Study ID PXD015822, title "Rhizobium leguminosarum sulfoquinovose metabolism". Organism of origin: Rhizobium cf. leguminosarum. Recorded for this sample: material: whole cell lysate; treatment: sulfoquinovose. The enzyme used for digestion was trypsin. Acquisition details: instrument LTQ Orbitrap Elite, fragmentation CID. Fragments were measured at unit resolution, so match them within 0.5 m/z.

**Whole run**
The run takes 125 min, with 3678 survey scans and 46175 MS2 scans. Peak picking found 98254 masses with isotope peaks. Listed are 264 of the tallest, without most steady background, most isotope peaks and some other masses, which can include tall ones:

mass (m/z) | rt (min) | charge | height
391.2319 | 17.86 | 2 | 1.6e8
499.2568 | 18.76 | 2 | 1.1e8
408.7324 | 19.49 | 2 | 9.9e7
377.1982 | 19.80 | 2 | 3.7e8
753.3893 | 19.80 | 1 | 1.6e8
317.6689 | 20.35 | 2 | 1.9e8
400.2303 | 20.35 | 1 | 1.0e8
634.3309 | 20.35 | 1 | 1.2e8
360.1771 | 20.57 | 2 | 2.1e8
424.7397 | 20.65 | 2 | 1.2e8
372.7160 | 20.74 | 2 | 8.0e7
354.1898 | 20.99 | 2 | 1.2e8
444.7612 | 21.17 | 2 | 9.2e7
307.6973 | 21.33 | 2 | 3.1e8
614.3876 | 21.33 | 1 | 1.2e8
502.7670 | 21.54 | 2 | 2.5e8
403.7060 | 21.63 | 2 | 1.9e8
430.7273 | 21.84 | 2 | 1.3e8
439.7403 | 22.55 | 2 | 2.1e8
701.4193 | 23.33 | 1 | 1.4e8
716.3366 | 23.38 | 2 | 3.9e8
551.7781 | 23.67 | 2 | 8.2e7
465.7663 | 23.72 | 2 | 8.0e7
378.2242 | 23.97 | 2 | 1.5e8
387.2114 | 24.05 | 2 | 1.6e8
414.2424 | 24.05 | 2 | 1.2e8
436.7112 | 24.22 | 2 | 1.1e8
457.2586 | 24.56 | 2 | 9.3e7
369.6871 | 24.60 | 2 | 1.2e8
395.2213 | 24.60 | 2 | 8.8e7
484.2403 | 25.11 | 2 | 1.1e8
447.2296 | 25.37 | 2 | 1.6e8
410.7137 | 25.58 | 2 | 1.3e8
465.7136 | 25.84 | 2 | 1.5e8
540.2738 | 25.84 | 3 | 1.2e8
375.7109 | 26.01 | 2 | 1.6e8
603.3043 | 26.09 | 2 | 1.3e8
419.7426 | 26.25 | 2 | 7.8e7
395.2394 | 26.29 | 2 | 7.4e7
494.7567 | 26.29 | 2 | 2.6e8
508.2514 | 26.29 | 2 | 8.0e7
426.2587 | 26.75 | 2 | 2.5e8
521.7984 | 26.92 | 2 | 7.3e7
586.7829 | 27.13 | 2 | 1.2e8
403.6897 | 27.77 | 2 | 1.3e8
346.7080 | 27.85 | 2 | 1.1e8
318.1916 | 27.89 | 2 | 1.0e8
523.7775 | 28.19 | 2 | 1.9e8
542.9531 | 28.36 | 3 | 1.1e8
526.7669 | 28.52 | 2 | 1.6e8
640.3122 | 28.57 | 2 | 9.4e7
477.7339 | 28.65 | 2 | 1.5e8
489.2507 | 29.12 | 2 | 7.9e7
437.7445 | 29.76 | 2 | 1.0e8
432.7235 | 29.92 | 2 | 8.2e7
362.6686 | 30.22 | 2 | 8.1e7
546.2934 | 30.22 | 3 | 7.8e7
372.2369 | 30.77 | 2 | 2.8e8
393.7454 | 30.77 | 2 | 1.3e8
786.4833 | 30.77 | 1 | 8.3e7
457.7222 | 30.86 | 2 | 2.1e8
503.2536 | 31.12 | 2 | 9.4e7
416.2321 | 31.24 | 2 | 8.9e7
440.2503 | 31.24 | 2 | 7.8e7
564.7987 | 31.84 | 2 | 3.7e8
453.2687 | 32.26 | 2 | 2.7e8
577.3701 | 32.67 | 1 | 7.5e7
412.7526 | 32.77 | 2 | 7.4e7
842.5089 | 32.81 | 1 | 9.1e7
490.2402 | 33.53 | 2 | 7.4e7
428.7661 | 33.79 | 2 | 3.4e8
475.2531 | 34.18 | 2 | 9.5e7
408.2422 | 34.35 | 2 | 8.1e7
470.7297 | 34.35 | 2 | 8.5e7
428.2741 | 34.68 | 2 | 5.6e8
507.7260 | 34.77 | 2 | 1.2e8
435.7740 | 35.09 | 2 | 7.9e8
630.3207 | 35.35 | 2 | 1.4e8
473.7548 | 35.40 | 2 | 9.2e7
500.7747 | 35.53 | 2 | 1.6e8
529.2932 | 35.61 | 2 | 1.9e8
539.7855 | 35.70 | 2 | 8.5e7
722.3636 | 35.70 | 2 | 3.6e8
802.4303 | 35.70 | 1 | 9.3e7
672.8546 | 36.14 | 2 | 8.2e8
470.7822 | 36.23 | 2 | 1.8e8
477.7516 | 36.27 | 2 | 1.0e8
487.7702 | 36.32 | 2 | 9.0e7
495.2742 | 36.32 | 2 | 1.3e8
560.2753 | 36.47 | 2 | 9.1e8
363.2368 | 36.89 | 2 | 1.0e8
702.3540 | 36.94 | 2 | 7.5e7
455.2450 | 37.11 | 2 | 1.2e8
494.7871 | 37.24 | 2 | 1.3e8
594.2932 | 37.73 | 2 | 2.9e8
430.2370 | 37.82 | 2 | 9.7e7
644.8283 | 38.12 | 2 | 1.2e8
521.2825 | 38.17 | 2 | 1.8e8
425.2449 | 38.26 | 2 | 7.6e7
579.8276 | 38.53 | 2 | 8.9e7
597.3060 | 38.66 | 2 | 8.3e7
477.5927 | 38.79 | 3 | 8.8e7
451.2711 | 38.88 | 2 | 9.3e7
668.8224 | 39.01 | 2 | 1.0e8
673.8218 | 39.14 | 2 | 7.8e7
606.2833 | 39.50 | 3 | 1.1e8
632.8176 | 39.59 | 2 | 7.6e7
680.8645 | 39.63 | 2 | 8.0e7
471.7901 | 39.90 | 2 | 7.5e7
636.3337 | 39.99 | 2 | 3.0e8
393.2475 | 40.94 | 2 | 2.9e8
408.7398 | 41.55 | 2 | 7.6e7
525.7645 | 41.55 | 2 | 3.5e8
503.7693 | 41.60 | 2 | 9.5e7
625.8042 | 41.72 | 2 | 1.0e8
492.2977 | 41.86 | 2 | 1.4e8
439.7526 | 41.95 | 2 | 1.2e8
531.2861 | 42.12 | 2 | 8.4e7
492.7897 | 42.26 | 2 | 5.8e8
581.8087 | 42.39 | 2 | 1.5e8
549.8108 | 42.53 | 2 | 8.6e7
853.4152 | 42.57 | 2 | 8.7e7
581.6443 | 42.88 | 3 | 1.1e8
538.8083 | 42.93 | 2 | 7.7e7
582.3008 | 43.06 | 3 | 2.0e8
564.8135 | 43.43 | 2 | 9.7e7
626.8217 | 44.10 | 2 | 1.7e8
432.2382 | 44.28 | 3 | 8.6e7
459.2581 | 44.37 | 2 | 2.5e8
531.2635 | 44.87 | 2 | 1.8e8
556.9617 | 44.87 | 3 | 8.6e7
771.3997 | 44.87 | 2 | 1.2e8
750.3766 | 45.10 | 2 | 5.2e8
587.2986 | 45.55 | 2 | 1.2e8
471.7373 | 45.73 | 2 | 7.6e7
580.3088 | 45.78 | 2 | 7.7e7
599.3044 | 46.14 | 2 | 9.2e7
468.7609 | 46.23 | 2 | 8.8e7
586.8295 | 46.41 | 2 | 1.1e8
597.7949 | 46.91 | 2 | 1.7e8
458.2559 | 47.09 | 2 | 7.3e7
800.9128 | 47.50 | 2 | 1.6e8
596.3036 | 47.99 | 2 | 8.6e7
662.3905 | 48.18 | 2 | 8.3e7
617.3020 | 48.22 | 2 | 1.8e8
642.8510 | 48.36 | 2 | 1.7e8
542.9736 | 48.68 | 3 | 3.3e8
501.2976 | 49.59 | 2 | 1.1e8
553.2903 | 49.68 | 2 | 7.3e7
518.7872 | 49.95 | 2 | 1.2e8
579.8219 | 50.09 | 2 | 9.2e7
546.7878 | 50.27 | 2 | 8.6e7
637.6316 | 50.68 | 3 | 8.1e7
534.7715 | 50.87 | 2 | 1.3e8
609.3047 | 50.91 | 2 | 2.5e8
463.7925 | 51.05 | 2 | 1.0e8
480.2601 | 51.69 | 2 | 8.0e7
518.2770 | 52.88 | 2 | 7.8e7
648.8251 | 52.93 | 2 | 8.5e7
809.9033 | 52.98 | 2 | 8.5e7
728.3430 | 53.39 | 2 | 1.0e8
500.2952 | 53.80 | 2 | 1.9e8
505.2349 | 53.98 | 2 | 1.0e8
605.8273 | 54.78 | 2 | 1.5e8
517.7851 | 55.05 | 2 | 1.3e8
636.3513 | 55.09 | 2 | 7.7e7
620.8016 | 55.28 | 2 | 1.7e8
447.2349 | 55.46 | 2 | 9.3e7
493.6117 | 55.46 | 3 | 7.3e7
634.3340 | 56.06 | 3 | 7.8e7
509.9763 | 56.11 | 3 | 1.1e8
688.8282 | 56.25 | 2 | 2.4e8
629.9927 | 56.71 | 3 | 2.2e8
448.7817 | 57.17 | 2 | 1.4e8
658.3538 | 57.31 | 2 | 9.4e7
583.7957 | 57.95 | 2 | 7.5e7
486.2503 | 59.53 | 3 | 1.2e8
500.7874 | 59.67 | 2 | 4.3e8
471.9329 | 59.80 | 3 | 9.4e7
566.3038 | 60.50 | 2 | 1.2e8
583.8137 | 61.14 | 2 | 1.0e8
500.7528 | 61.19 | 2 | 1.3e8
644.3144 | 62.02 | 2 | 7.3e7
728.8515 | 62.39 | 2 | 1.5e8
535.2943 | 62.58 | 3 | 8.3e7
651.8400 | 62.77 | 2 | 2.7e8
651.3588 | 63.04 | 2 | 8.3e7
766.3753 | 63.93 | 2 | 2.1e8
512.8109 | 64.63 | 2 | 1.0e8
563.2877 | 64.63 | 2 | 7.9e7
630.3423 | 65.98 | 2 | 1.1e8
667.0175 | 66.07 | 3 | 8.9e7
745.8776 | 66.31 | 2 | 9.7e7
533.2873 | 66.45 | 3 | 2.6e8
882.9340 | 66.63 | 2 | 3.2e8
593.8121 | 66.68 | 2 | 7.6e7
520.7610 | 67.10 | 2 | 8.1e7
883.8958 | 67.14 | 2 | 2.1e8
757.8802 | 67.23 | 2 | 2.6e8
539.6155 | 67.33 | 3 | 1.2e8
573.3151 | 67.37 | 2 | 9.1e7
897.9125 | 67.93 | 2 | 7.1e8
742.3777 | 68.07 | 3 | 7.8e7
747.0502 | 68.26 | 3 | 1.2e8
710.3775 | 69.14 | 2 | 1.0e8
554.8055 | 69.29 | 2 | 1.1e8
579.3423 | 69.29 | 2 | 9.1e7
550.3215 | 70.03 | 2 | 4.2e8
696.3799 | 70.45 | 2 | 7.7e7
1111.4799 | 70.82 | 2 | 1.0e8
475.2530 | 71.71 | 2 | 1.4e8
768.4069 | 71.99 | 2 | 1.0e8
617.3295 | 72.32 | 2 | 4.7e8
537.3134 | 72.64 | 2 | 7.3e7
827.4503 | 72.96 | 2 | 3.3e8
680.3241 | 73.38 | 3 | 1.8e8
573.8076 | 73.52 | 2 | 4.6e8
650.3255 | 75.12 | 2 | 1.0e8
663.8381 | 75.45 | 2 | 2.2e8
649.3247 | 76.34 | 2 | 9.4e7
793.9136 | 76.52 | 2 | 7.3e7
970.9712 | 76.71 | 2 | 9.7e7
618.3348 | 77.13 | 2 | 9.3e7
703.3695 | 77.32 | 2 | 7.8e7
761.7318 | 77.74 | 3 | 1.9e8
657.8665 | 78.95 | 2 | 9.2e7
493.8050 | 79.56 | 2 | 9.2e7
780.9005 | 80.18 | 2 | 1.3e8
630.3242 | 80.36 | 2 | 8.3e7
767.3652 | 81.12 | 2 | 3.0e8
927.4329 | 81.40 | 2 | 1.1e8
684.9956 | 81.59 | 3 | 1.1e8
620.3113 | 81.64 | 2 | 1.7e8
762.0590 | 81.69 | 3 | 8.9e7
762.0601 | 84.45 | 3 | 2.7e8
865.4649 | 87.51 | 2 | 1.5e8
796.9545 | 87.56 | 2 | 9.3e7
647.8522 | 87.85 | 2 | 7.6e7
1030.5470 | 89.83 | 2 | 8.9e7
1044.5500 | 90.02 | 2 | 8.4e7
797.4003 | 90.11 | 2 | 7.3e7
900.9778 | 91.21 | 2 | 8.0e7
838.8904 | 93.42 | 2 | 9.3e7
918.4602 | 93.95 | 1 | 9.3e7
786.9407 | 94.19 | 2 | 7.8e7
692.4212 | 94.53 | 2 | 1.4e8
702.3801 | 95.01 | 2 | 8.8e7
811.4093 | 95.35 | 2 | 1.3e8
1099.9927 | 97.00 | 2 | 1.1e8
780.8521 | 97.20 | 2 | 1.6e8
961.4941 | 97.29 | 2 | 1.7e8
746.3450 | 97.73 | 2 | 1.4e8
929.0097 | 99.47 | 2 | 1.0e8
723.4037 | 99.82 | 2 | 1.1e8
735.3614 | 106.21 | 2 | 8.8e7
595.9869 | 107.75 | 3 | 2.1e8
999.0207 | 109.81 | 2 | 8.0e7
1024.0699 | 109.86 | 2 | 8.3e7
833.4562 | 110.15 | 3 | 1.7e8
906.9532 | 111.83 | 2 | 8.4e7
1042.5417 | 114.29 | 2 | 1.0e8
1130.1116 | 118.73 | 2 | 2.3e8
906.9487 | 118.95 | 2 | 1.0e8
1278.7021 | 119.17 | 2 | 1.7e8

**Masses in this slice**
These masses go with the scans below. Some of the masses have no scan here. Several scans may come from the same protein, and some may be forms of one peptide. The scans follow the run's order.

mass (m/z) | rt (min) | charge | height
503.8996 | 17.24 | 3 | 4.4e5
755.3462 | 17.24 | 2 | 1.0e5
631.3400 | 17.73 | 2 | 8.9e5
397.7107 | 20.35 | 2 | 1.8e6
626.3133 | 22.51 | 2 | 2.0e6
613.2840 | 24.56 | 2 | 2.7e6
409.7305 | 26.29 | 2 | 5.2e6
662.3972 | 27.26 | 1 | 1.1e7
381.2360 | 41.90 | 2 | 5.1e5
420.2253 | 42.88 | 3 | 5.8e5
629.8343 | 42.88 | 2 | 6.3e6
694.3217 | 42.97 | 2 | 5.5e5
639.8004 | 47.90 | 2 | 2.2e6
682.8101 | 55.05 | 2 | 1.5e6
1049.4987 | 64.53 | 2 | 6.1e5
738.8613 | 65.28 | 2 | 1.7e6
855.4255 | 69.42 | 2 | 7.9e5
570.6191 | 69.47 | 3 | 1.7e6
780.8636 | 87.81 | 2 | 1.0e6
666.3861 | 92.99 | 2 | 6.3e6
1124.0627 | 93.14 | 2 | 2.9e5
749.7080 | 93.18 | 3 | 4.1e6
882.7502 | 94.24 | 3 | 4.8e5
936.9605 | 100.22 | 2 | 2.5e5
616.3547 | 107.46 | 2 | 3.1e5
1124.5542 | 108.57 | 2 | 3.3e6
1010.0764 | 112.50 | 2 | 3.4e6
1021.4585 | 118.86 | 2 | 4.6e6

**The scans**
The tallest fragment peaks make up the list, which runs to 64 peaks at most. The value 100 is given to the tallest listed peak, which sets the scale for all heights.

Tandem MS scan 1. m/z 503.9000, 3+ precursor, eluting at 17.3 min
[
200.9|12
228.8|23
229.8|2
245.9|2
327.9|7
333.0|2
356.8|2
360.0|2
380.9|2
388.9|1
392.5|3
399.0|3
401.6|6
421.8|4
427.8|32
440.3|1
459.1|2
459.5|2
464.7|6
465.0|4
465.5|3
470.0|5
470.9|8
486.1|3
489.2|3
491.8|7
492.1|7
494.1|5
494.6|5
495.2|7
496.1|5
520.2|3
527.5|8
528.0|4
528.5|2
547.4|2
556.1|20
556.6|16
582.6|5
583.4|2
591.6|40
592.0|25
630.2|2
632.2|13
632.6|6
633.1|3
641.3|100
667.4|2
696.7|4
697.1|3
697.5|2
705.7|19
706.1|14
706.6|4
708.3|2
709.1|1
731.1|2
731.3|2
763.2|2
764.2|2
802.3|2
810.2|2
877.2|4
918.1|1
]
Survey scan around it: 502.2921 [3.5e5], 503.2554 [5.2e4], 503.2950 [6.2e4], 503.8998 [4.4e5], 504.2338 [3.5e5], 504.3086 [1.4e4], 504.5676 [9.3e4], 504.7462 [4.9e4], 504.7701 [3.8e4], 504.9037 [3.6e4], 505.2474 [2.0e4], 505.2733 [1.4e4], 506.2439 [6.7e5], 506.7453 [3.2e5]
Peak identities:
- 470.0: y4
- 630.2: y5
- 731.1: y6
- 802.3: y7
- 401.6: y7^2+
- 459.1: y8^2+
- 527.5: y9^2+
- 556.1: y10^2+
- 591.6: y11^2+
- 641.3: y12^2+
- 427.8: y12^3+
- 705.7: y13^2+
- 228.8: b2
- 327.9: b3
- 399.0: b4
- 708.3: b7
- 632.2: y12-18^2+
- 200.9: a2
Assignment: VEVAGHDATC(cam)HTGR
Match probability: 0.99

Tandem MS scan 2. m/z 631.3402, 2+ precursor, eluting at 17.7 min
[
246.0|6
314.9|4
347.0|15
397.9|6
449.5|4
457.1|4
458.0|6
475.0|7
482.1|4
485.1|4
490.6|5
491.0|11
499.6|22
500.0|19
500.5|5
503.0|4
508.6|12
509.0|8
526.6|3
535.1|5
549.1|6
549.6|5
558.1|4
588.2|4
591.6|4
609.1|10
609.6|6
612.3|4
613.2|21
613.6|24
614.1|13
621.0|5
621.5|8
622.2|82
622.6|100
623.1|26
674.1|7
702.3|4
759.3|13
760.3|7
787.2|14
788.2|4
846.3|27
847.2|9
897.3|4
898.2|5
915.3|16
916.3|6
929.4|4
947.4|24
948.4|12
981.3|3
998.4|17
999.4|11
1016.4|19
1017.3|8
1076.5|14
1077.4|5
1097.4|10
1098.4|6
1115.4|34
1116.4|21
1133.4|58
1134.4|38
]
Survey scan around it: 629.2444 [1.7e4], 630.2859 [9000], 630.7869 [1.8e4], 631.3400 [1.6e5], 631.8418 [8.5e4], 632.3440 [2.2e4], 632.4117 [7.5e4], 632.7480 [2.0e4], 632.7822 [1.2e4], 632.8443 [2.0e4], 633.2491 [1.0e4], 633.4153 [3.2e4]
Peak identities:
- 246.0: y2
- 347.0: y3
- 588.2: y5
- 702.3: y6
- 759.3: y7
- 846.3: y8
- 947.4: y9
- 1076.5: y10
- 1133.4: y11
- 314.9: b3
- 503.0: b5
- 674.1: b7
- 787.2: b8
- 915.3: b9
- 1016.4: b10
- 508.6: b10^2+
- 1115.4: b11
- 457.1: y4-18
- 929.4: y9-18
- 485.1: b5-18
- 897.3: b9-18
- 898.2: b9-17
- 998.4: b10-18
- 1097.4: b11-18
- 622.6: parent-18^2+
- 760.3: y7 M+1
- 788.2: b8 M+1
- 847.2: y8 M+1
- 916.3: b9 M+1
- 948.4: y9 M+1
- 1017.3: b10 M+1
- 1077.4: y10 M+1
- 1134.4: y11 M+1
Assignment: KGETSGNLQTVK
Match probability: 0.99

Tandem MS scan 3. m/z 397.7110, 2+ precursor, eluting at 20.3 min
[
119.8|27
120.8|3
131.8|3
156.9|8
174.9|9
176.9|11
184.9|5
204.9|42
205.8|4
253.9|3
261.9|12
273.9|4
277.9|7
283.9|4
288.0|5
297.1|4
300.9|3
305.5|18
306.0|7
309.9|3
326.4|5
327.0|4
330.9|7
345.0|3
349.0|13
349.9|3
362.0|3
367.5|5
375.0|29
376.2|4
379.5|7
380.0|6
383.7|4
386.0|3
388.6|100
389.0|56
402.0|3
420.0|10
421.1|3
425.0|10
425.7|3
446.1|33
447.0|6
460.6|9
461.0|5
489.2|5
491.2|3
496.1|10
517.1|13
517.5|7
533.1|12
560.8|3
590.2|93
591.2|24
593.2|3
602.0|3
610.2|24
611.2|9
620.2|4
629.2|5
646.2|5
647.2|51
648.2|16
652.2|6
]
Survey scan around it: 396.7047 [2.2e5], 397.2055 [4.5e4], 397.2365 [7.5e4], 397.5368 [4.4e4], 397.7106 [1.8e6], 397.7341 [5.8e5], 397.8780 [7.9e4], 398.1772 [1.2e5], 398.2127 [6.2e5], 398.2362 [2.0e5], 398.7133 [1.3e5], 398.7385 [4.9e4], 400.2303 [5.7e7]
Peak identities:
- 174.9: y1
- 273.9: y2
- 375.0: y3
- 446.1: y4
- 533.1: y5
- 590.2: y6
- 647.2: y7
- 204.9: b2
- 261.9: b3
- 349.0: b4
- 420.0: b5
- 620.2: b7
- 156.9: y1-18
- 629.2: y7-18
- 330.9: b4-18
- 402.0: b5-18
- 602.0: b7-18
- 176.9: a2
- 388.6: parent-18^2+
- 376.2: y3 M+1
- 421.1: b5 M+1
- 447.0: y4 M+1
- 591.2: y6 M+1
- 648.2: y7 M+1
Assignment: FGGSATVR
Match probability: 0.80
Other possibilities: YNAALSR - 0.15

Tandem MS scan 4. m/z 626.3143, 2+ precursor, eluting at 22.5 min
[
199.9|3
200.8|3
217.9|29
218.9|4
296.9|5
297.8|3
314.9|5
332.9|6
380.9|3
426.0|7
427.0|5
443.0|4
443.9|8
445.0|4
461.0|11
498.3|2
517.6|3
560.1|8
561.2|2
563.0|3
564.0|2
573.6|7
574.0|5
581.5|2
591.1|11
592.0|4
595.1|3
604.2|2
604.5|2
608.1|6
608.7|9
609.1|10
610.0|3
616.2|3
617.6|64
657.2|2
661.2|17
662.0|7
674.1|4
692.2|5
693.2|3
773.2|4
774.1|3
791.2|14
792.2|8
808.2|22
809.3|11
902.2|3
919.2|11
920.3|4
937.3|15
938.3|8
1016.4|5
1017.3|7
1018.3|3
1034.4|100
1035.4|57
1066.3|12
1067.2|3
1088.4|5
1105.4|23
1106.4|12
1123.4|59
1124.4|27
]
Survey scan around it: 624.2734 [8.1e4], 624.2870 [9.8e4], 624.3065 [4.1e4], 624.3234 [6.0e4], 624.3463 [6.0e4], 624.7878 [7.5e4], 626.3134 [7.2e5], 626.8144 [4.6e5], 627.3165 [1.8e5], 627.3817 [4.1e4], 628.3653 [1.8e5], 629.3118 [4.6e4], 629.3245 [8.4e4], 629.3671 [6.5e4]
Peak identities:
- 217.9: y2
- 332.9: y3
- 461.0: y4
- 560.1: y5
- 661.2: y6
- 808.2: y7
- 937.3: y8
- 1066.3: y9
- 1123.4: y10
- 443.9: b4
- 591.1: b5
- 692.2: b6
- 791.2: b7
- 919.2: b8
- 1034.4: b9
- 1105.4: b10
- 443.0: y4-18
- 296.9: b3-18
- 426.0: b4-18
- 574.0: b5-17
- 674.1: b6-18
- 773.2: b7-18
- 902.2: b8-17
- 1016.4: b9-18
- 1017.3: b9-17
- 1088.4: b10-17
- 617.6: parent-18^2+
- 561.2: y5 M+1
- 592.0: b5 M+1
- 662.0: y6 M+1
- 693.2: b6 M+1
- 774.1: b7-18 M+1
- 792.2: b7 M+1
- 809.3: y7 M+1
- 938.3: y8 M+1
- 1018.3: b9-17 M+1
- 1035.4: b9 M+1
- 1067.2: y9 M+1
- 1124.4: y10 M+1
Assignment: KGEEFTVQDAK
Match probability: 0.99

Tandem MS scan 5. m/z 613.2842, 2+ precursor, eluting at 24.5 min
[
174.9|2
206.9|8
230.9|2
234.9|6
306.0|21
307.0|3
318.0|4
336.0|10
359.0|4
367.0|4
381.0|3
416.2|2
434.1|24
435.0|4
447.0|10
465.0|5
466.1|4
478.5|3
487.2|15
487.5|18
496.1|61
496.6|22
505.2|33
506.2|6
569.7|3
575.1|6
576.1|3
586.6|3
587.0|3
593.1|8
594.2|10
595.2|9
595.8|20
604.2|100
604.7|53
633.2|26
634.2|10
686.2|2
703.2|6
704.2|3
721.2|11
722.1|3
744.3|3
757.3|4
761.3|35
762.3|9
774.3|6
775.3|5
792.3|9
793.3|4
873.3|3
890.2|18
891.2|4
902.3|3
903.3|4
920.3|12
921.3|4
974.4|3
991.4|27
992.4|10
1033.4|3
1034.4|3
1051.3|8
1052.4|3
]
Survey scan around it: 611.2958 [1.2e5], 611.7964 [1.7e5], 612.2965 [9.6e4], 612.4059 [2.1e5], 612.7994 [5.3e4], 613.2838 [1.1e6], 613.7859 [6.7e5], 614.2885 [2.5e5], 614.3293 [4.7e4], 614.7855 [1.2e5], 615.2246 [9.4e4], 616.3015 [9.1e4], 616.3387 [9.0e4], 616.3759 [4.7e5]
Peak identities:
- 174.9: y1
- 306.0: y2
- 434.1: y3
- 505.2: y4
- 633.2: y5
- 761.3: y6
- 381.0: y6^2+
- 890.2: y7
- 991.4: y8
- 496.1: y8^2+
- 569.7: y9^2+
- 234.9: b2
- 336.0: b3
- 465.0: b4
- 593.1: b5
- 721.2: b6
- 792.3: b7
- 920.3: b8
- 1051.3: b9
- 416.2: y3-18
- 487.2: y4-18
- 873.3: y7-17
- 318.0: b3-18
- 447.0: b4-18
- 575.1: b5-18
- 703.2: b6-18
- 774.3: b7-18
- 902.3: b8-18
- 903.3: b8-17
- 1033.4: b9-18
- 1034.4: b9-17
- 206.9: a2
- 604.2: parent-18^2+
- 435.0: y3 M+1
- 506.2: y4 M+1
- 634.2: y5 M+1
- 722.1: b6 M+1
- 762.3: y6 M+1
- 793.3: b7 M+1
- 891.2: y7 M+1
- 921.3: b8 M+1
- 992.4: y8 M+1
- 1052.4: b9 M+1
Assignment: SFTEQQAQMR
Match probability: 0.99

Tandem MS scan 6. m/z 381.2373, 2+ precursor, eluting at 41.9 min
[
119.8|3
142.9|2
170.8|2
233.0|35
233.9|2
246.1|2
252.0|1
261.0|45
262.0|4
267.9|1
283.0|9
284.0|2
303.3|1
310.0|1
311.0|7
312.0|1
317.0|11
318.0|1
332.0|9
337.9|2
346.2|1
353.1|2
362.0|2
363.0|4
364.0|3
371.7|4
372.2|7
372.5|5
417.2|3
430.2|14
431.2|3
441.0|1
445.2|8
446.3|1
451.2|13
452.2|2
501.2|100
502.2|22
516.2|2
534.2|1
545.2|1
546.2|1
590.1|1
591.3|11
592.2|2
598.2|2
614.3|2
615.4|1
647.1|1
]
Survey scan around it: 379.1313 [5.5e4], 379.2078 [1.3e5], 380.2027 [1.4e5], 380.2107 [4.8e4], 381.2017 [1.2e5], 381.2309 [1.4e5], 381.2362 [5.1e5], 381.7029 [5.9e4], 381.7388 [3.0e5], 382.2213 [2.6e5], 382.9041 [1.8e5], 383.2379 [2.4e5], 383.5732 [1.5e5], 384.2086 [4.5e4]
Peak identities:
- 317.0: y3
- 430.2: y4
- 501.2: y5
- 614.3: y6
- 261.0: b2
- 332.0: b3
- 445.2: b4
- 233.0: a2
- 417.2: a4
- 372.2: parent-18^2+
- 431.2: y4 M+1
- 446.3: b4 M+1
- 502.2: y5 M+1
Assignment: FLALAAR
Match probability: 0.95

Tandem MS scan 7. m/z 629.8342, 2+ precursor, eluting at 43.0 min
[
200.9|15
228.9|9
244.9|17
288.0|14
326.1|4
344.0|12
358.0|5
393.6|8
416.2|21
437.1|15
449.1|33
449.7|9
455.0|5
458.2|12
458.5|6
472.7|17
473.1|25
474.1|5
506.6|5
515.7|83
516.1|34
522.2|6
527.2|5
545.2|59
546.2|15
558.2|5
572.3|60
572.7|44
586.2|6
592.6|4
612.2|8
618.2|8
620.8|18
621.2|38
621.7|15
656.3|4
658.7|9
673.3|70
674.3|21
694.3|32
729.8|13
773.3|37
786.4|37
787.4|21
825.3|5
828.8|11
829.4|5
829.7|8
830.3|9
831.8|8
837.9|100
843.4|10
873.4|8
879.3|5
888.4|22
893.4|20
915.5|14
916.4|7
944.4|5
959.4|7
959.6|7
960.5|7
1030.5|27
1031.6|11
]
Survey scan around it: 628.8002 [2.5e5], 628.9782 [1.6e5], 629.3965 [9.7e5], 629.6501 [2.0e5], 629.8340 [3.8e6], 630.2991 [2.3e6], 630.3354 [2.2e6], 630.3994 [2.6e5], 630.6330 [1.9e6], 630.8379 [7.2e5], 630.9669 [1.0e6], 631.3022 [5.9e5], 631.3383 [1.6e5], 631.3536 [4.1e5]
Peak identities:
- 288.0: y2
- 416.2: y3
- 545.2: y4
- 673.3: y5
- 786.4: y6
- 393.6: y6^2+
- 915.5: y7
- 458.2: y7^2+
- 1030.5: y8
- 515.7: y8^2+
- 572.3: y9^2+
- 228.9: b2
- 344.0: b3
- 473.1: b4
- 586.2: b5
- 843.4: b7
- 527.2: y4-18
- 656.3: y5-17
- 326.1: b3-18
- 455.0: b4-18
- 825.3: b7-18
- 200.9: a2
- 558.2: a5
- 621.2: parent-18^2+
- 474.1: b4 M+1
- 546.2: y4 M+1
- 674.3: y5 M+1
- 787.4: y6 M+1
- 916.4: y7 M+1
- 1031.6: y8 M+1
Assignment: DIDELKEQLR
Match probability: 0.99

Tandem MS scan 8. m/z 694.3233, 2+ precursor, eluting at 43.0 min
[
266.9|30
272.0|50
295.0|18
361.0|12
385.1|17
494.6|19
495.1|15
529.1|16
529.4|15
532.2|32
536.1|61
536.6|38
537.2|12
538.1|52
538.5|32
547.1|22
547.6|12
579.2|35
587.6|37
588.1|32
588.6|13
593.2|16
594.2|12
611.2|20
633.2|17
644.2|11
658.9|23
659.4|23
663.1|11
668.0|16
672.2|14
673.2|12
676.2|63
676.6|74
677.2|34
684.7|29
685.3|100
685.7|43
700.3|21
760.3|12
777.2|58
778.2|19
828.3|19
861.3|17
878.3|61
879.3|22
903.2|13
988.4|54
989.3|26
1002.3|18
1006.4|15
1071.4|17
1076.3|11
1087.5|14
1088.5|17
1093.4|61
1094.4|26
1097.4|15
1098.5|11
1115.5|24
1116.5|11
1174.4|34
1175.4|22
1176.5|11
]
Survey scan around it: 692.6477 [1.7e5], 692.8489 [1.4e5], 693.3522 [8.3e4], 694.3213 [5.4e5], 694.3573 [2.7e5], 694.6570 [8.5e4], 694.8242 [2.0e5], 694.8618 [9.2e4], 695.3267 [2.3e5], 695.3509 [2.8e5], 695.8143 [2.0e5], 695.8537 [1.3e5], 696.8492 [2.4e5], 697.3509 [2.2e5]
Peak identities:
- 361.0: y2
- 532.2: y4
- 633.2: y5
- 777.2: y7
- 878.3: y8
- 1006.4: y9
- 1093.4: y10
- 295.0: b2
- 611.2: b5
- 672.2: y6-18
- 760.3: y7-17
- 861.3: y8-17
- 593.2: b5-18
- 266.9: a2
- 685.3: parent-18^2+
- 778.2: y7 M+1
- 879.3: y8 M+1
- 1094.4: y10 M+1
Assignment: FFSQTSGTGNWR
Match probability: 0.99

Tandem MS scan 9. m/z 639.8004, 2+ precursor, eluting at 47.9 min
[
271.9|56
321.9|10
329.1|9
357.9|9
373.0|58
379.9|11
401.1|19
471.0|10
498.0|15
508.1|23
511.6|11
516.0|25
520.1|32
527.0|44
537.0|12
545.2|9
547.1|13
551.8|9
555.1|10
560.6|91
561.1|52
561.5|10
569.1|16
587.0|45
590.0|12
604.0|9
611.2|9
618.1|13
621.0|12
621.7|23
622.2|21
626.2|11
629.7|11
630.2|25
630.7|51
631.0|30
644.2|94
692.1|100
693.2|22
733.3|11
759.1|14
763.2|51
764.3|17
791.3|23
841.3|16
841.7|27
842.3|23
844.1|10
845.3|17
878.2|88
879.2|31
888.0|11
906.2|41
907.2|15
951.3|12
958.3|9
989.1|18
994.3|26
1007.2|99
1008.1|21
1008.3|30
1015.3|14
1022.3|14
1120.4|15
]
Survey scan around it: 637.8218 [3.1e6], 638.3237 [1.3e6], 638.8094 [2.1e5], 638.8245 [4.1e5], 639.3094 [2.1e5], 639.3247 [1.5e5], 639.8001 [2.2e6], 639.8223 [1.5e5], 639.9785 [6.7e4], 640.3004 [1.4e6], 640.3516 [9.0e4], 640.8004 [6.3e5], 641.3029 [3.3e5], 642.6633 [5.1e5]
Peak identities:
- 373.0: y3
- 520.1: y4
- 692.1: y6
- 763.2: y7
- 878.2: y8
- 1007.2: y9
- 1120.4: y10
- 560.6: y10^2+
- 401.1: b4
- 516.0: b5
- 587.0: b6
- 644.2: b7
- 759.1: b8
- 906.2: b9
- 618.1: y5-17
- 498.0: b5-18
- 569.1: b6-18
- 271.9: b3 or y2
- 989.1: b10-18 or y9-18
- 630.7: parent-18^2+
- 693.2: y6 M+1
- 764.3: y7 M+1
- 879.2: y8 M+1
- 907.2: b9 M+1
- 1008.1: y9 M+1
Assignment: SALEDAGDFTPR
Match probability: 0.99

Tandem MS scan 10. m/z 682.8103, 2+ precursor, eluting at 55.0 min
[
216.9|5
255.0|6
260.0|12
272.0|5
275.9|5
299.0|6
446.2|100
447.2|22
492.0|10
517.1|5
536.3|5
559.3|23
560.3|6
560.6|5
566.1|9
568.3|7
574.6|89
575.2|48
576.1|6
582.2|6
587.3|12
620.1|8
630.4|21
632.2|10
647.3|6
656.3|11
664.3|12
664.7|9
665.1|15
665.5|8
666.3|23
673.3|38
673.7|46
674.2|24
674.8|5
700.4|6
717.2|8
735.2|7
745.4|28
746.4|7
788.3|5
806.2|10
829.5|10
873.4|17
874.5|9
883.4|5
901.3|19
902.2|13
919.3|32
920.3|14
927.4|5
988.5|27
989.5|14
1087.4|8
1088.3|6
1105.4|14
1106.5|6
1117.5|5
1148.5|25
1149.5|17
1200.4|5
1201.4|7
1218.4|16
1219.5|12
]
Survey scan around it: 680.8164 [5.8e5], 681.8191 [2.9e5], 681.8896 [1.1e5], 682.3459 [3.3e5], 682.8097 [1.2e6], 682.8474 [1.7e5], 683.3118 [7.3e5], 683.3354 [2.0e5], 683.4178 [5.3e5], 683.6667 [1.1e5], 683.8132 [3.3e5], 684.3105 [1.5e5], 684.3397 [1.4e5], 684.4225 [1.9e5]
Peak identities:
- 260.0: y2
- 446.2: y3
- 559.3: y4
- 630.4: y5
- 745.4: y6
- 873.4: y7
- 988.5: y8
- 1148.5: y9
- 574.6: y9^2+
- 632.2: y10^2+
- 216.9: b2
- 492.0: b4
- 620.1: b5
- 735.2: b6
- 806.2: b7
- 919.3: b8
- 1105.4: b9
- 1218.4: b10
- 717.2: b6-18
- 788.3: b7-18
- 901.3: b8-18
- 1087.4: b9-18
- 1200.4: b10-18
- 1201.4: b10-17
- 673.7: parent-18^2+
- 447.2: y3 M+1
- 560.3: y4 M+1
- 746.4: y6 M+1
- 874.5: y7 M+1
- 920.3: b8 M+1
- 989.5: y8 M+1
- 1106.5: b9 M+1
- 1149.5: y9 M+1
- 1219.5: b10 M+1
Assignment: TDC(cam)DQDAIWLK
Match probability: 0.99

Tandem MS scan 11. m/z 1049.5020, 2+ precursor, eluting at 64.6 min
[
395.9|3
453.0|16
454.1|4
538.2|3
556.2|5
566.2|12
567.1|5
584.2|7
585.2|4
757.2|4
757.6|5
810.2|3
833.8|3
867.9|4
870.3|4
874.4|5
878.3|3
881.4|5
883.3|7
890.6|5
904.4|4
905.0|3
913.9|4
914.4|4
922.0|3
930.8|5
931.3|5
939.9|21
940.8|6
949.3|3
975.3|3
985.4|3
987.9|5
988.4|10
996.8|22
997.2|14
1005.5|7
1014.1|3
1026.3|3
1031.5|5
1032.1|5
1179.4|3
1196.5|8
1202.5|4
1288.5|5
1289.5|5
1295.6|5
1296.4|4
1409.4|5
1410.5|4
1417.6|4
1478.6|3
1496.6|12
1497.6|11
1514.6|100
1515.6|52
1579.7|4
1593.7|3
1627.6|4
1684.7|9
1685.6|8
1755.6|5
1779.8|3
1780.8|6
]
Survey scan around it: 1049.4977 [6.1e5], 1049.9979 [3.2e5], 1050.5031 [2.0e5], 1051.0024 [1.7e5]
Peak identities:
- 757.2: y7
- 870.3: y8
- 1288.5: y12
- 1417.6: y13
- 1514.6: y14
- 1627.6: y15
- 1684.7: y16
- 913.9: y18^2+
- 584.2: b7
- 1478.6: b15
- 1593.7: b16
- 1779.8: b18
- 939.9: b19^2+
- 1496.6: y14-18
- 453.0: b6-18
- 566.2: b7-18
- 988.4: b20-18^2+ or b20-17^2+
- 996.8: b20^2+ or y20-18^2+
- 454.1: b6-18 M+1
- 567.1: b7-18 M+1
- 585.2: b7 M+1
- 1289.5: y12 M+1
- 1497.6: y14-18 M+1
- 1515.6: y14 M+1
- 1685.6: y16 M+1
Assignment: SLAAAGLPESDSELHDSVVNS
Match probability: 0.99

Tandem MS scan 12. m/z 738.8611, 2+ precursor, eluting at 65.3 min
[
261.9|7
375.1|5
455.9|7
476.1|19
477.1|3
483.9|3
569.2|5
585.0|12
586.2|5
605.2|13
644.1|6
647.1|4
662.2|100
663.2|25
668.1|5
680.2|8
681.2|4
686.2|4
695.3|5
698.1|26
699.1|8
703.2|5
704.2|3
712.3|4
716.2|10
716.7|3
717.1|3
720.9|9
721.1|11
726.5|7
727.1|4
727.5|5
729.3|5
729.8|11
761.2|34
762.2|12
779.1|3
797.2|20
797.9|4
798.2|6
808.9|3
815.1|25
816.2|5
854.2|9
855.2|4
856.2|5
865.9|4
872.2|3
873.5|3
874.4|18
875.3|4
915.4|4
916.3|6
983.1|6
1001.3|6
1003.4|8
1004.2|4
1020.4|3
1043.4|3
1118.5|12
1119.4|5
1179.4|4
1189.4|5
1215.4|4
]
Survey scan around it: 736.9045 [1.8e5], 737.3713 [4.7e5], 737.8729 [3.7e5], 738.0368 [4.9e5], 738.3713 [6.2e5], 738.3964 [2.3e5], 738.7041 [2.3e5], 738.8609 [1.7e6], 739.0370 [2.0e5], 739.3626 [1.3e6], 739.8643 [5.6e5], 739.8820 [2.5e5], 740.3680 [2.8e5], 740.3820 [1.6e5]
Peak identities:
- 261.9: y2
- 375.1: y3
- 476.1: y4
- 605.2: y5
- 662.2: y6
- 761.2: y7
- 874.4: y8
- 1003.4: y9
- 1118.5: y10
- 1189.4: y11
- 716.2: b7
- 815.1: b8
- 872.2: b9
- 1001.3: b10
- 1215.4: b12
- 644.1: y6-18
- 585.0: b6-18
- 698.1: b7-18
- 797.2: b8-18
- 854.2: b9-18
- 729.8: parent-18^2+
- 477.1: y4 M+1
- 586.2: b6-18 M+1
- 663.2: y6 M+1
- 699.1: b7-18 M+1
- 762.2: y7 M+1
- 816.2: b8 M+1
- 855.2: b9-18 M+1
- 875.3: y8 M+1
- 1119.4: y10 M+1
Assignment: ESAADELVGETLSR
Match probability: 0.99

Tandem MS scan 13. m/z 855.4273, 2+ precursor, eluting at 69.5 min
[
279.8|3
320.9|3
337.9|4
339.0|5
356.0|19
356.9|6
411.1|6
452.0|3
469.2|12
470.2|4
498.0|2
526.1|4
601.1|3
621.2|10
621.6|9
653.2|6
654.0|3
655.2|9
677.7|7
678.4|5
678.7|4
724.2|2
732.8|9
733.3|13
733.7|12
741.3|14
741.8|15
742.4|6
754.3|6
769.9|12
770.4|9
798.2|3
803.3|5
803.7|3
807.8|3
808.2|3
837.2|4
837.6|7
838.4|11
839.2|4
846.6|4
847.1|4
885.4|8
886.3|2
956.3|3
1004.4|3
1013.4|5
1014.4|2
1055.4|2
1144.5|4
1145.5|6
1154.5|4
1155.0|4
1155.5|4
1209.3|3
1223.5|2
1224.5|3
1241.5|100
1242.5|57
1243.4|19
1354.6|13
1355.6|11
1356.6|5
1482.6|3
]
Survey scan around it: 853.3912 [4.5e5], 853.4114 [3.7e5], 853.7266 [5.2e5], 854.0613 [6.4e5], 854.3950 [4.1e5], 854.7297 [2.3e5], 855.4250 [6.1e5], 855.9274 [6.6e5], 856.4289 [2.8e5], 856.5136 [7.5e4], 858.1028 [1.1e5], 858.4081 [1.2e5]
Peak identities:
- 411.1: y3
- 526.1: y4
- 655.2: y5
- 754.3: y6
- 885.4: y7
- 1013.4: y8
- 1144.5: y9
- 1241.5: y10
- 621.2: y10^2+
- 1354.6: y11
- 1482.6: y12
- 741.8: y12^2+
- 356.0: b3
- 469.2: b4
- 956.3: b8
- 1055.4: b9
- 1223.5: y10-18
- 1224.5: y10-17
- 732.8: y12-18^2+
- 339.0: b3-17
- 356.9: b3 M+1
- 470.2: b4 M+1
- 886.3: y7 M+1
- 1014.4: y8 M+1
- 1242.5: y10 M+1
- 1355.6: y11 M+1
Assignment: NLQLPMQMVEDHVR
Match probability: 0.99

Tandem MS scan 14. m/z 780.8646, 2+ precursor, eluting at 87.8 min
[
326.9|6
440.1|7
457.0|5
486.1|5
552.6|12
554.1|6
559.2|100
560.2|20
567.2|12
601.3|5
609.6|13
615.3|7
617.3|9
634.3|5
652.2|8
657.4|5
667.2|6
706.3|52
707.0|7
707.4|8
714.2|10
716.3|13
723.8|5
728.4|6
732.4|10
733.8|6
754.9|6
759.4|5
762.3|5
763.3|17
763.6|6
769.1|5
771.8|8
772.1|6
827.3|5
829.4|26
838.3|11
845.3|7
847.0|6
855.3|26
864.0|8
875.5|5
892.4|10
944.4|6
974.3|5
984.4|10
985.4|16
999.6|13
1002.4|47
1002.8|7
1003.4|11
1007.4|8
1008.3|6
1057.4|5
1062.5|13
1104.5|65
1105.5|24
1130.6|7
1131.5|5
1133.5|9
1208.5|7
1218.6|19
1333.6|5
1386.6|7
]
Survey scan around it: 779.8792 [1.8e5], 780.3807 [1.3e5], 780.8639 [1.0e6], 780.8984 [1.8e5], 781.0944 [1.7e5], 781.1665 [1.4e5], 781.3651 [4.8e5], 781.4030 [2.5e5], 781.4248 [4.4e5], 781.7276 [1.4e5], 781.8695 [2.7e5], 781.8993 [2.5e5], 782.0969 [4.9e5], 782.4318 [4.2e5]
Peak identities:
- 559.2: y4
- 706.3: y5
- 892.4: y6
- 1007.4: y7
- 1104.5: y8
- 552.6: y8^2+
- 1218.6: y9
- 609.6: y9^2+
- 1333.6: y10
- 667.2: y10^2+
- 723.8: y11^2+
- 457.0: b5
- 554.1: b6
- 855.3: b8
- 1002.4: b9
- 1386.6: b12
- 440.1: b5-17
- 652.2: b7-17
- 838.3: b8-17
- 984.4: b9-18
- 985.4: b9-17
- 827.3: a8
- 771.8: parent-18^2+
- 560.2: y4 M+1
- 1008.3: y7 M+1
- 1105.5: y8 M+1
Assignment: GGIDNPDWFPTWR
Match probability: 0.99

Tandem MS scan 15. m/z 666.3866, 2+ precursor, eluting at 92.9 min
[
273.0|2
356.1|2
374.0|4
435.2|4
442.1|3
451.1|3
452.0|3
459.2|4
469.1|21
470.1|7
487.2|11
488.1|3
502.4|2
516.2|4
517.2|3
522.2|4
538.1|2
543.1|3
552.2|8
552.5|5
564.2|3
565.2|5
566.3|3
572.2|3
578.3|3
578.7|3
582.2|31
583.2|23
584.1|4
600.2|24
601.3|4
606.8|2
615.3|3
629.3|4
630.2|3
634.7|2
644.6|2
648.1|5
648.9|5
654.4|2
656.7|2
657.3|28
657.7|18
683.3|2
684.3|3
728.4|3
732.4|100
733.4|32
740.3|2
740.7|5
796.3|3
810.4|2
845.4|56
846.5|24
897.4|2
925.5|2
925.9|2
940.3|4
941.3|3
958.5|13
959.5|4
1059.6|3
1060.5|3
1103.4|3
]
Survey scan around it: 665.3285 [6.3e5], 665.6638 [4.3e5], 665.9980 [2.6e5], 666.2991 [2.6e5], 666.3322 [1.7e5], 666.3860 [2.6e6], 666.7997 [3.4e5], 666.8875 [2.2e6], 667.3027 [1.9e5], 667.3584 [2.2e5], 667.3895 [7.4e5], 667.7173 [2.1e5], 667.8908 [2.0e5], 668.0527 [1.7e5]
Peak identities:
- 435.2: y3
- 522.2: y4
- 732.4: y6
- 845.4: y7
- 958.5: y8
- 1059.6: y9
- 273.0: b3
- 374.0: b4
- 487.2: b5
- 600.2: b6
- 810.4: b8
- 897.4: b9
- 356.1: b4-18
- 469.1: b5-18
- 582.2: b6-18
- 459.2: a5
- 572.2: a6
- 657.3: parent-18^2+
- 488.1: b5 M+1
- 601.3: b6 M+1
- 733.4: y6 M+1
- 846.5: y7 M+1
- 959.5: y8 M+1
- 1060.5: y9 M+1
Assignment: TGNTLLPISFLR
Match probability: 0.99

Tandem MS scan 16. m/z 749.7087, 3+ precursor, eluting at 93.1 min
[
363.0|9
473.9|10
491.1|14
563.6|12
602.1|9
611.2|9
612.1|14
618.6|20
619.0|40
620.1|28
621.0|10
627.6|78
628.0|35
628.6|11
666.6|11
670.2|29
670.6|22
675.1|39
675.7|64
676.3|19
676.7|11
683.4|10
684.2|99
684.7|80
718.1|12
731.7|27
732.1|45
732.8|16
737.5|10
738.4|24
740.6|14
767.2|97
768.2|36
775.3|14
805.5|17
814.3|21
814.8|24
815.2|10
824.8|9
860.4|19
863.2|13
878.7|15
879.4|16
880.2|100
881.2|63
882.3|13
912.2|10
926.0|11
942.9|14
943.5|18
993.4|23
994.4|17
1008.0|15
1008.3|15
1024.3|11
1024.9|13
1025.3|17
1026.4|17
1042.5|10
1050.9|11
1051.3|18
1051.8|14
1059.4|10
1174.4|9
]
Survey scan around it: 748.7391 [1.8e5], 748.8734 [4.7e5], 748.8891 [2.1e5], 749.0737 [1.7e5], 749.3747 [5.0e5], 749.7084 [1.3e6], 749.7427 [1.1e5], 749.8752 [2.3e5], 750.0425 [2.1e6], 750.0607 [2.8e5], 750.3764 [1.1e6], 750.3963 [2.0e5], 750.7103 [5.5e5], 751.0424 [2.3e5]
Peak identities:
- 363.0: y3
- 491.1: y4
- 767.2: y6
- 880.2: y7
- 993.4: y8
- 718.1: y12^2+
- 1051.8: y18^2+
- 912.2: b9
- 1025.3: b10
- 563.6: b11^2+
- 627.6: b12^2+
- 684.2: b13^2+
- 814.3: b15^2+
- 878.7: b16^2+
- 942.9: b17^2+
- 1050.9: b19^2+
- 602.1: y5-18
- 805.5: b15-18^2+
- 768.2: y6 M+1
- 881.2: y7 M+1
Assignment: SGDDITHSVLTQIIFEQESK
Match probability: 0.99

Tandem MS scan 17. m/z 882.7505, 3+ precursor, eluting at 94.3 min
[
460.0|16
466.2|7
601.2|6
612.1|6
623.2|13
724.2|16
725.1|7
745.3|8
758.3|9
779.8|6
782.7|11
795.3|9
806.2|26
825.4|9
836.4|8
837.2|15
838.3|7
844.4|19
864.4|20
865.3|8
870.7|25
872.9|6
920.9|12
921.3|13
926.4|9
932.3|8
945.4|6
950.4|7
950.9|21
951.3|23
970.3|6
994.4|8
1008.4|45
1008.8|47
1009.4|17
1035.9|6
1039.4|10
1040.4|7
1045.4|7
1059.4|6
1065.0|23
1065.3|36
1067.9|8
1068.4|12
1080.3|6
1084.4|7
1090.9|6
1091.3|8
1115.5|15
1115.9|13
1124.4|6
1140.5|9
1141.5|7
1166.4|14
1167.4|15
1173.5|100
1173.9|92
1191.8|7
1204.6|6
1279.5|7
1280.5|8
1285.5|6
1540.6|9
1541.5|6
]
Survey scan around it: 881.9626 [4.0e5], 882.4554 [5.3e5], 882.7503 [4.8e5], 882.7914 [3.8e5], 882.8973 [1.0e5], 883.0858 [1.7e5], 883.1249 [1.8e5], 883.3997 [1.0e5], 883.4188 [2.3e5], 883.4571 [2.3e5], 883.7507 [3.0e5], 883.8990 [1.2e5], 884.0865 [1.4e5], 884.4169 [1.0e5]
Peak identities:
- 466.2: y4
- 806.2: y7
- 921.3: y8
- 1068.4: y9
- 724.2: y12^2+
- 945.4: y16^2+
- 1059.4: y18^2+
- 1173.5: y20^2+
- 782.7: y20^3+
- 825.4: y21^3+
- 844.4: y22^3+
- 1084.4: b10
- 920.9: b16^2+
- 1091.3: b19^2+
- 1140.5: b20^2+
- 1115.9: y19-18^2+
- 951.3: b9-18
Assignment: DGKPMLDIVDDELHFDPQDVYGK
Match probability: 0.99

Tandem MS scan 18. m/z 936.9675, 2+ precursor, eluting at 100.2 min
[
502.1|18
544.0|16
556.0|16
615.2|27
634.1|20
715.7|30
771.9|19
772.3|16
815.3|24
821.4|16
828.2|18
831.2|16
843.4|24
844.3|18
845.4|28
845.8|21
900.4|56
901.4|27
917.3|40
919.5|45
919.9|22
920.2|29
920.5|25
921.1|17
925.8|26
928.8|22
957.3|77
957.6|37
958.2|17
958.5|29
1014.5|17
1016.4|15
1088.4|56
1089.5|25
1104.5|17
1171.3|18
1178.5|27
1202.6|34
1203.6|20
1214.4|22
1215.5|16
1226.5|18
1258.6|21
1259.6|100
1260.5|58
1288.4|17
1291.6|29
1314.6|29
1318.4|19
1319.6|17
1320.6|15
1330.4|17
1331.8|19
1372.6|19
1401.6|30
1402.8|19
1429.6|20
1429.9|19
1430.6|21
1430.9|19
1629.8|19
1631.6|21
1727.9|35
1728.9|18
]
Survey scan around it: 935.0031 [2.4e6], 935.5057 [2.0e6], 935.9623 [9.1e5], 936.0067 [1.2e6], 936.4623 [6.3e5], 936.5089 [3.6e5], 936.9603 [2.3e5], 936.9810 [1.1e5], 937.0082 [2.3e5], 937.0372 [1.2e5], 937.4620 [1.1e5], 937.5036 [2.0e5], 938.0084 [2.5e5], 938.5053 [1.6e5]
Peak identities: nothing assigned
Assignment: no confident match

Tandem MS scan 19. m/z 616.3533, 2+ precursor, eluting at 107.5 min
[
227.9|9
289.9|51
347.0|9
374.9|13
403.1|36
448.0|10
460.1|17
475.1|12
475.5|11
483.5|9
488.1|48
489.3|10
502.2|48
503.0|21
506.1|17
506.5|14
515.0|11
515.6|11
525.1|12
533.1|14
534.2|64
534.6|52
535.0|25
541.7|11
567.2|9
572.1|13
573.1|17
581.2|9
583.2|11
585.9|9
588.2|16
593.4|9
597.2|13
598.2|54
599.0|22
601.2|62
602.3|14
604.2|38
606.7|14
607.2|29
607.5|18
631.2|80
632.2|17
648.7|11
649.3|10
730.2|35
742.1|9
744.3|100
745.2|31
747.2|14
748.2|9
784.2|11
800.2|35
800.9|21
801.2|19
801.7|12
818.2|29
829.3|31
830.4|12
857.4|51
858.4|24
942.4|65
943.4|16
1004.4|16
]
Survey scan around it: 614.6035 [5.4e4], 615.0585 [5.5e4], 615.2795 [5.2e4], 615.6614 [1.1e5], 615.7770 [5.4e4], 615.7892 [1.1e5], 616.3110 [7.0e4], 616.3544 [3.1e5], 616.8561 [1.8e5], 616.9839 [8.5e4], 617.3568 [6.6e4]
Peak identities:
- 289.9: y2
- 403.1: y3
- 502.2: y4
- 631.2: y5
- 744.3: y6
- 857.4: y7
- 1004.4: y8
- 227.9: b3
- 374.9: b4
- 488.1: b5
- 601.2: b6
- 730.2: b7
- 829.3: b8
- 942.4: b9
- 583.2: b6-18
- 347.0: a4
- 607.2: parent-18^2+
- 489.3: b5 M+1
- 503.0: y4 M+1
- 602.3: b6 M+1
- 632.2: y5 M+1
- 745.2: y6 M+1
- 830.4: b8 M+1
- 858.4: y7 M+1
- 943.4: b9 M+1
Assignment: GGLFLLEVLDR
Match probability: 0.50
Other possibilities: GGIFLLEVLDR - 0.50

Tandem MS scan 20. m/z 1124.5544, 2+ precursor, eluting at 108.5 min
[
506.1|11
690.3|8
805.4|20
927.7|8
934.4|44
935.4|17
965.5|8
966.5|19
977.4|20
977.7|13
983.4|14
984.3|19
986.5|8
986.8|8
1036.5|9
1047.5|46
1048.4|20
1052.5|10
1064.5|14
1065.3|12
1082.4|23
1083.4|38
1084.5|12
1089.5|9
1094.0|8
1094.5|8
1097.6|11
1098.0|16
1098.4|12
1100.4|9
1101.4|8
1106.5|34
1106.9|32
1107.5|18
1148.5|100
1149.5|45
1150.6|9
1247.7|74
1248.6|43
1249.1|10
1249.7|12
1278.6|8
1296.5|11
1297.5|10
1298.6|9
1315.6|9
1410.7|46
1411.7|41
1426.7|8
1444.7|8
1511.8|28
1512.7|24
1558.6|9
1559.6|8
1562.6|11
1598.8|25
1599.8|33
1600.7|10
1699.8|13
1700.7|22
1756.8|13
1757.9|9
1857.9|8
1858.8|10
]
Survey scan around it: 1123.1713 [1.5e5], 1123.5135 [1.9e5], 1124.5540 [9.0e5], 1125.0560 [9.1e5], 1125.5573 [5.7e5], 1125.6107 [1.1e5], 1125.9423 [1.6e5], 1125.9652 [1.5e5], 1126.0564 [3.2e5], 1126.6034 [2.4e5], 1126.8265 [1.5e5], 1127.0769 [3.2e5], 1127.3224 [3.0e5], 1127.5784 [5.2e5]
Peak identities:
- 690.3: y6
- 805.4: y7
- 934.4: y8
- 1047.5: y9
- 1148.5: y10
- 1247.7: y11
- 1410.7: y12
- 1511.8: y13
- 1598.8: y14
- 1699.8: y15
- 1756.8: y16
- 1857.9: y17
- 986.5: y18^2+
- 1100.4: b10
- 1558.6: b14
- 983.4: b9-18
- 984.3: b9-17
- 1082.4: b10-18
- 1083.4: b10-17
- 1296.5: b12-18
- 1426.7: b13-17
- 935.4: y8 M+1
- 1048.4: y9 M+1
- 1084.5: b10-17 M+1
- 1149.5: y10 M+1
- 1248.6: y11 M+1
- 1297.5: b12-18 M+1
- 1411.7: y12 M+1
- 1512.7: y13 M+1
- 1559.6: b14 M+1
- 1757.9: y16 M+1
- 1858.8: y17 M+1
Assignment: LYNTGTSTYVTLEDLAEMVK
Match probability: 0.99

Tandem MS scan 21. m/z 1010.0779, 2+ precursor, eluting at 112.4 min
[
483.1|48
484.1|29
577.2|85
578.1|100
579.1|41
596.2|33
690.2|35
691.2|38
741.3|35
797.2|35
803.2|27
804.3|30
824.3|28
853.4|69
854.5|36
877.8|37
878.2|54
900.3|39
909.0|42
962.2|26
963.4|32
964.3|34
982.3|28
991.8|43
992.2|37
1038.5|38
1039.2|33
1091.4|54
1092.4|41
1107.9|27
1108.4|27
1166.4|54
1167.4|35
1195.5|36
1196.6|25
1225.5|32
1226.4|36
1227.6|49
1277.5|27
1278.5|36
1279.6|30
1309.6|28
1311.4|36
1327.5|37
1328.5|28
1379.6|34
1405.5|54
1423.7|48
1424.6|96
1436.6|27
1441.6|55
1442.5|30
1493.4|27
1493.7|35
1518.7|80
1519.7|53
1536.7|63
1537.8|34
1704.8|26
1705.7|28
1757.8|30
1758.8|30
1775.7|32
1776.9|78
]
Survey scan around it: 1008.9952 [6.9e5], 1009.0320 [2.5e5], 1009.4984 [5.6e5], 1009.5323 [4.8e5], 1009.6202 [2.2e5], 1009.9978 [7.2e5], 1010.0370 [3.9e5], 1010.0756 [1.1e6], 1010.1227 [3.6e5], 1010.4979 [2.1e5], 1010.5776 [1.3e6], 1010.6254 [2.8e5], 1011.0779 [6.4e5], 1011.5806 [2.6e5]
Peak identities:
- 483.1: y5
- 596.2: y6
- 853.4: y9
- 1108.4: y12
- 1195.5: y13
- 1379.6: y15
- 690.2: y15^2+
- 824.3: b9
- 982.3: b11
- 1166.4: b13
- 1423.7: b16
- 1536.7: b17
- 1704.8: b19
- 964.3: b11-18
- 1518.7: b17-18
- 1757.8: b20-18
- 854.5: y9 M+1
- 1167.4: b13 M+1
- 1196.6: y13 M+1
- 1519.7: b17-18 M+1
- 1537.8: b17 M+1
- 1705.7: b19 M+1
- 1758.8: b20-18 M+1
Assignment: APAESLAALSAALGLSLPAAPK
Match probability: 0.90

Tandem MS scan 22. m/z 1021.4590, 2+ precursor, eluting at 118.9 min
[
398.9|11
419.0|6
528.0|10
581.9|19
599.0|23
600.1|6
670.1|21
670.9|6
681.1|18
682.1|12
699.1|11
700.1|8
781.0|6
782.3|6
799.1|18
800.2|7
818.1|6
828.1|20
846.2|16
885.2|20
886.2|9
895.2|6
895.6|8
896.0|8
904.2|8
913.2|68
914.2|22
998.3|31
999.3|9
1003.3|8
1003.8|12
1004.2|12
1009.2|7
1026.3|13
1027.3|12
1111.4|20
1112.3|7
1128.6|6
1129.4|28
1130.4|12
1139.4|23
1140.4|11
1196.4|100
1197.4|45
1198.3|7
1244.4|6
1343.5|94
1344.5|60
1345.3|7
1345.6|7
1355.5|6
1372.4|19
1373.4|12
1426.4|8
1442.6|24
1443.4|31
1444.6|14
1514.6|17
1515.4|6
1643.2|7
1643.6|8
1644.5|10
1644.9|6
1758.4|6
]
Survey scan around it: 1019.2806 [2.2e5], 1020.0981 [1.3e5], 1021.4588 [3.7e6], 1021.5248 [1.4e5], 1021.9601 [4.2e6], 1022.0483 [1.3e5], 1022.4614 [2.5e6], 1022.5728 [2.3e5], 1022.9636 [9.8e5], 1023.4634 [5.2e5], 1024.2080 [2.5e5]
Peak identities:
- 398.9: y4
- 528.0: y5
- 599.0: y6
- 670.1: y7
- 799.1: y8
- 913.2: y9
- 1026.3: y10
- 1139.4: y11
- 1196.4: y12
- 1343.5: y13
- 1442.6: y14
- 904.2: y17^2+
- 600.1: b5
- 699.1: b6
- 846.2: b7
- 1129.4: b10
- 1372.4: b12
- 1443.4: b13
- 1514.6: b14
- 1643.6: b15
- 895.2: y9-18
- 1009.2: y10-17
- 419.0: b4-18
- 681.1: b6-18
- 828.1: b7-18
- 885.2: b8-18
- 998.3: b9-18
- 1111.4: b10-18
- 1355.5: b12-17
- 1426.4: b13-17
- 818.1: a7
- 670.9: y7 M+1
- 800.2: y8 M+1
- 886.2: b8-18 M+1
- 914.2: y9 M+1
- 999.3: b9-18 M+1
- 1112.3: b10-18 M+1
- 1130.4: b10 M+1
- 1140.4: y11 M+1
- 1197.4: y12 M+1
- 1344.5: y13 M+1
- 1373.4: b12 M+1
- 1444.6: b13 M+1
- 1644.5: b15 M+1
Assignment: SFSDYVFGLLNEAAEDAGH
Match probability: 0.99

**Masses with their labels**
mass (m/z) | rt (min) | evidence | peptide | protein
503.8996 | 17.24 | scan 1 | VEVAGHDATC(cam)HTGR | hisI
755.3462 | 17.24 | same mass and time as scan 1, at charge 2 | VEVAGHDATC(cam)HTGR | hisI
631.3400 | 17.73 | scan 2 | KGETSGNLQTVK | hisI
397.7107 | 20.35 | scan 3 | FGGSATVR (uncertain) | Sarcosine oxidase subunit gamma (A0A7Y2R1K8), if the peptide is right
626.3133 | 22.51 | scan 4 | KGEEFTVQDAK | phaR
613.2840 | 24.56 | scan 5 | SFTEQQAQMR | phaR
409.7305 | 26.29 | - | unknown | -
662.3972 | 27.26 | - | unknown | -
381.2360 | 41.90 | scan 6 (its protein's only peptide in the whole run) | FLALAAR | ccmC (rests on one peptide)
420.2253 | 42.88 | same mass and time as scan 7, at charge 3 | DIDELKEQLR | phaR
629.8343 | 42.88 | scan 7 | DIDELKEQLR | phaR
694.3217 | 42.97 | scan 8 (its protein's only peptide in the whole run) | FFSQTSGTGNWR | DNA polymerase III subunit delta (A0A154IBA8) (rests on one peptide)
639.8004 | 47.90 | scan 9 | SALEDAGDFTPR | hisI
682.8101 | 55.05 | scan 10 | TDC(cam)DQDAIWLK | hisI
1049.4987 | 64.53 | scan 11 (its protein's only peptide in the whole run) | SLAAAGLPESDSELHDSVVNS | Helix-turn-helix transcriptional regulator (A0A7Y2RBM9) (rests on one peptide)
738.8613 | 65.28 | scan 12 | ESAADELVGETLSR | SDR family oxidoreductase (A0A7Y2R6U2)
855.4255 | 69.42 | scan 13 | NLQLPMQMVEDHVR | phaR
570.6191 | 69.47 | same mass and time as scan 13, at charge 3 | NLQLPMQMVEDHVR | phaR
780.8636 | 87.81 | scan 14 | GGIDNPDWFPTWR | SDR family oxidoreductase (A0A7Y2R6U2)
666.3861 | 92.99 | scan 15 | TGNTLLPISFLR | phaR
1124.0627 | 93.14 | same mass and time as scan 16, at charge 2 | SGDDITHSVLTQIIFEQESK | phaR
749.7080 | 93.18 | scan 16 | SGDDITHSVLTQIIFEQESK | phaR
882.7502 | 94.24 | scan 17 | DGKPMLDIVDDELHFDPQDVYGK | a variant or close relative of hisI
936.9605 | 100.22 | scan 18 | unknown | -
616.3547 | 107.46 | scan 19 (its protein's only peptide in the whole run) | GGLFLLEVLDR (I or L uncertain) | rnpA (rests on one peptide)
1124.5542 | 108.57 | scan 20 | LYNTGTSTYVTLEDLAEMVK | phaR
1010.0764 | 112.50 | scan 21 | APAESLAALSAALGLSLPAAPK | Sarcosine oxidase subunit gamma (A0A7Y2R1K8)
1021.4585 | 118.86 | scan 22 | SFSDYVFGLLNEAAEDAGH | Sarcosine oxidase subunit gamma (A0A7Y2R1K8)

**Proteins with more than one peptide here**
- Scans 1, 2, 9, 10 and 17: 5 peptides of Phosphoribosyl-AMP cyclohydrolase (hisI, B5ZQK7, Rhizobium leguminosarum) or of its close relatives.
- Scans 4, 5, 7, 13, 15, 16 and 20: 7 peptides of Polyhydroxyalkanoate synthesis repressor PhaR (phaR, A0A179BG79, Rhizobium leguminosarum). These scans cover residues 18-80, 104-113, 128-141 and 172-181 of its 190 residues.
- Scans 12 and 14: 2 peptides of SDR family oxidoreductase (HLI17_18985, A0A7Y2R6U2, Rhizobium laguerreae). These scans cover residues 69-82 and 199-211 of its 254 residues.
- Scans 21 and 22: 2 peptides of Sarcosine oxidase subunit gamma (HLI17_04520, A0A7Y2R1K8, Rhizobium laguerreae). These scans cover residues 36-57 and 164-182 of its 182 residues. Scan 3 may belong here too.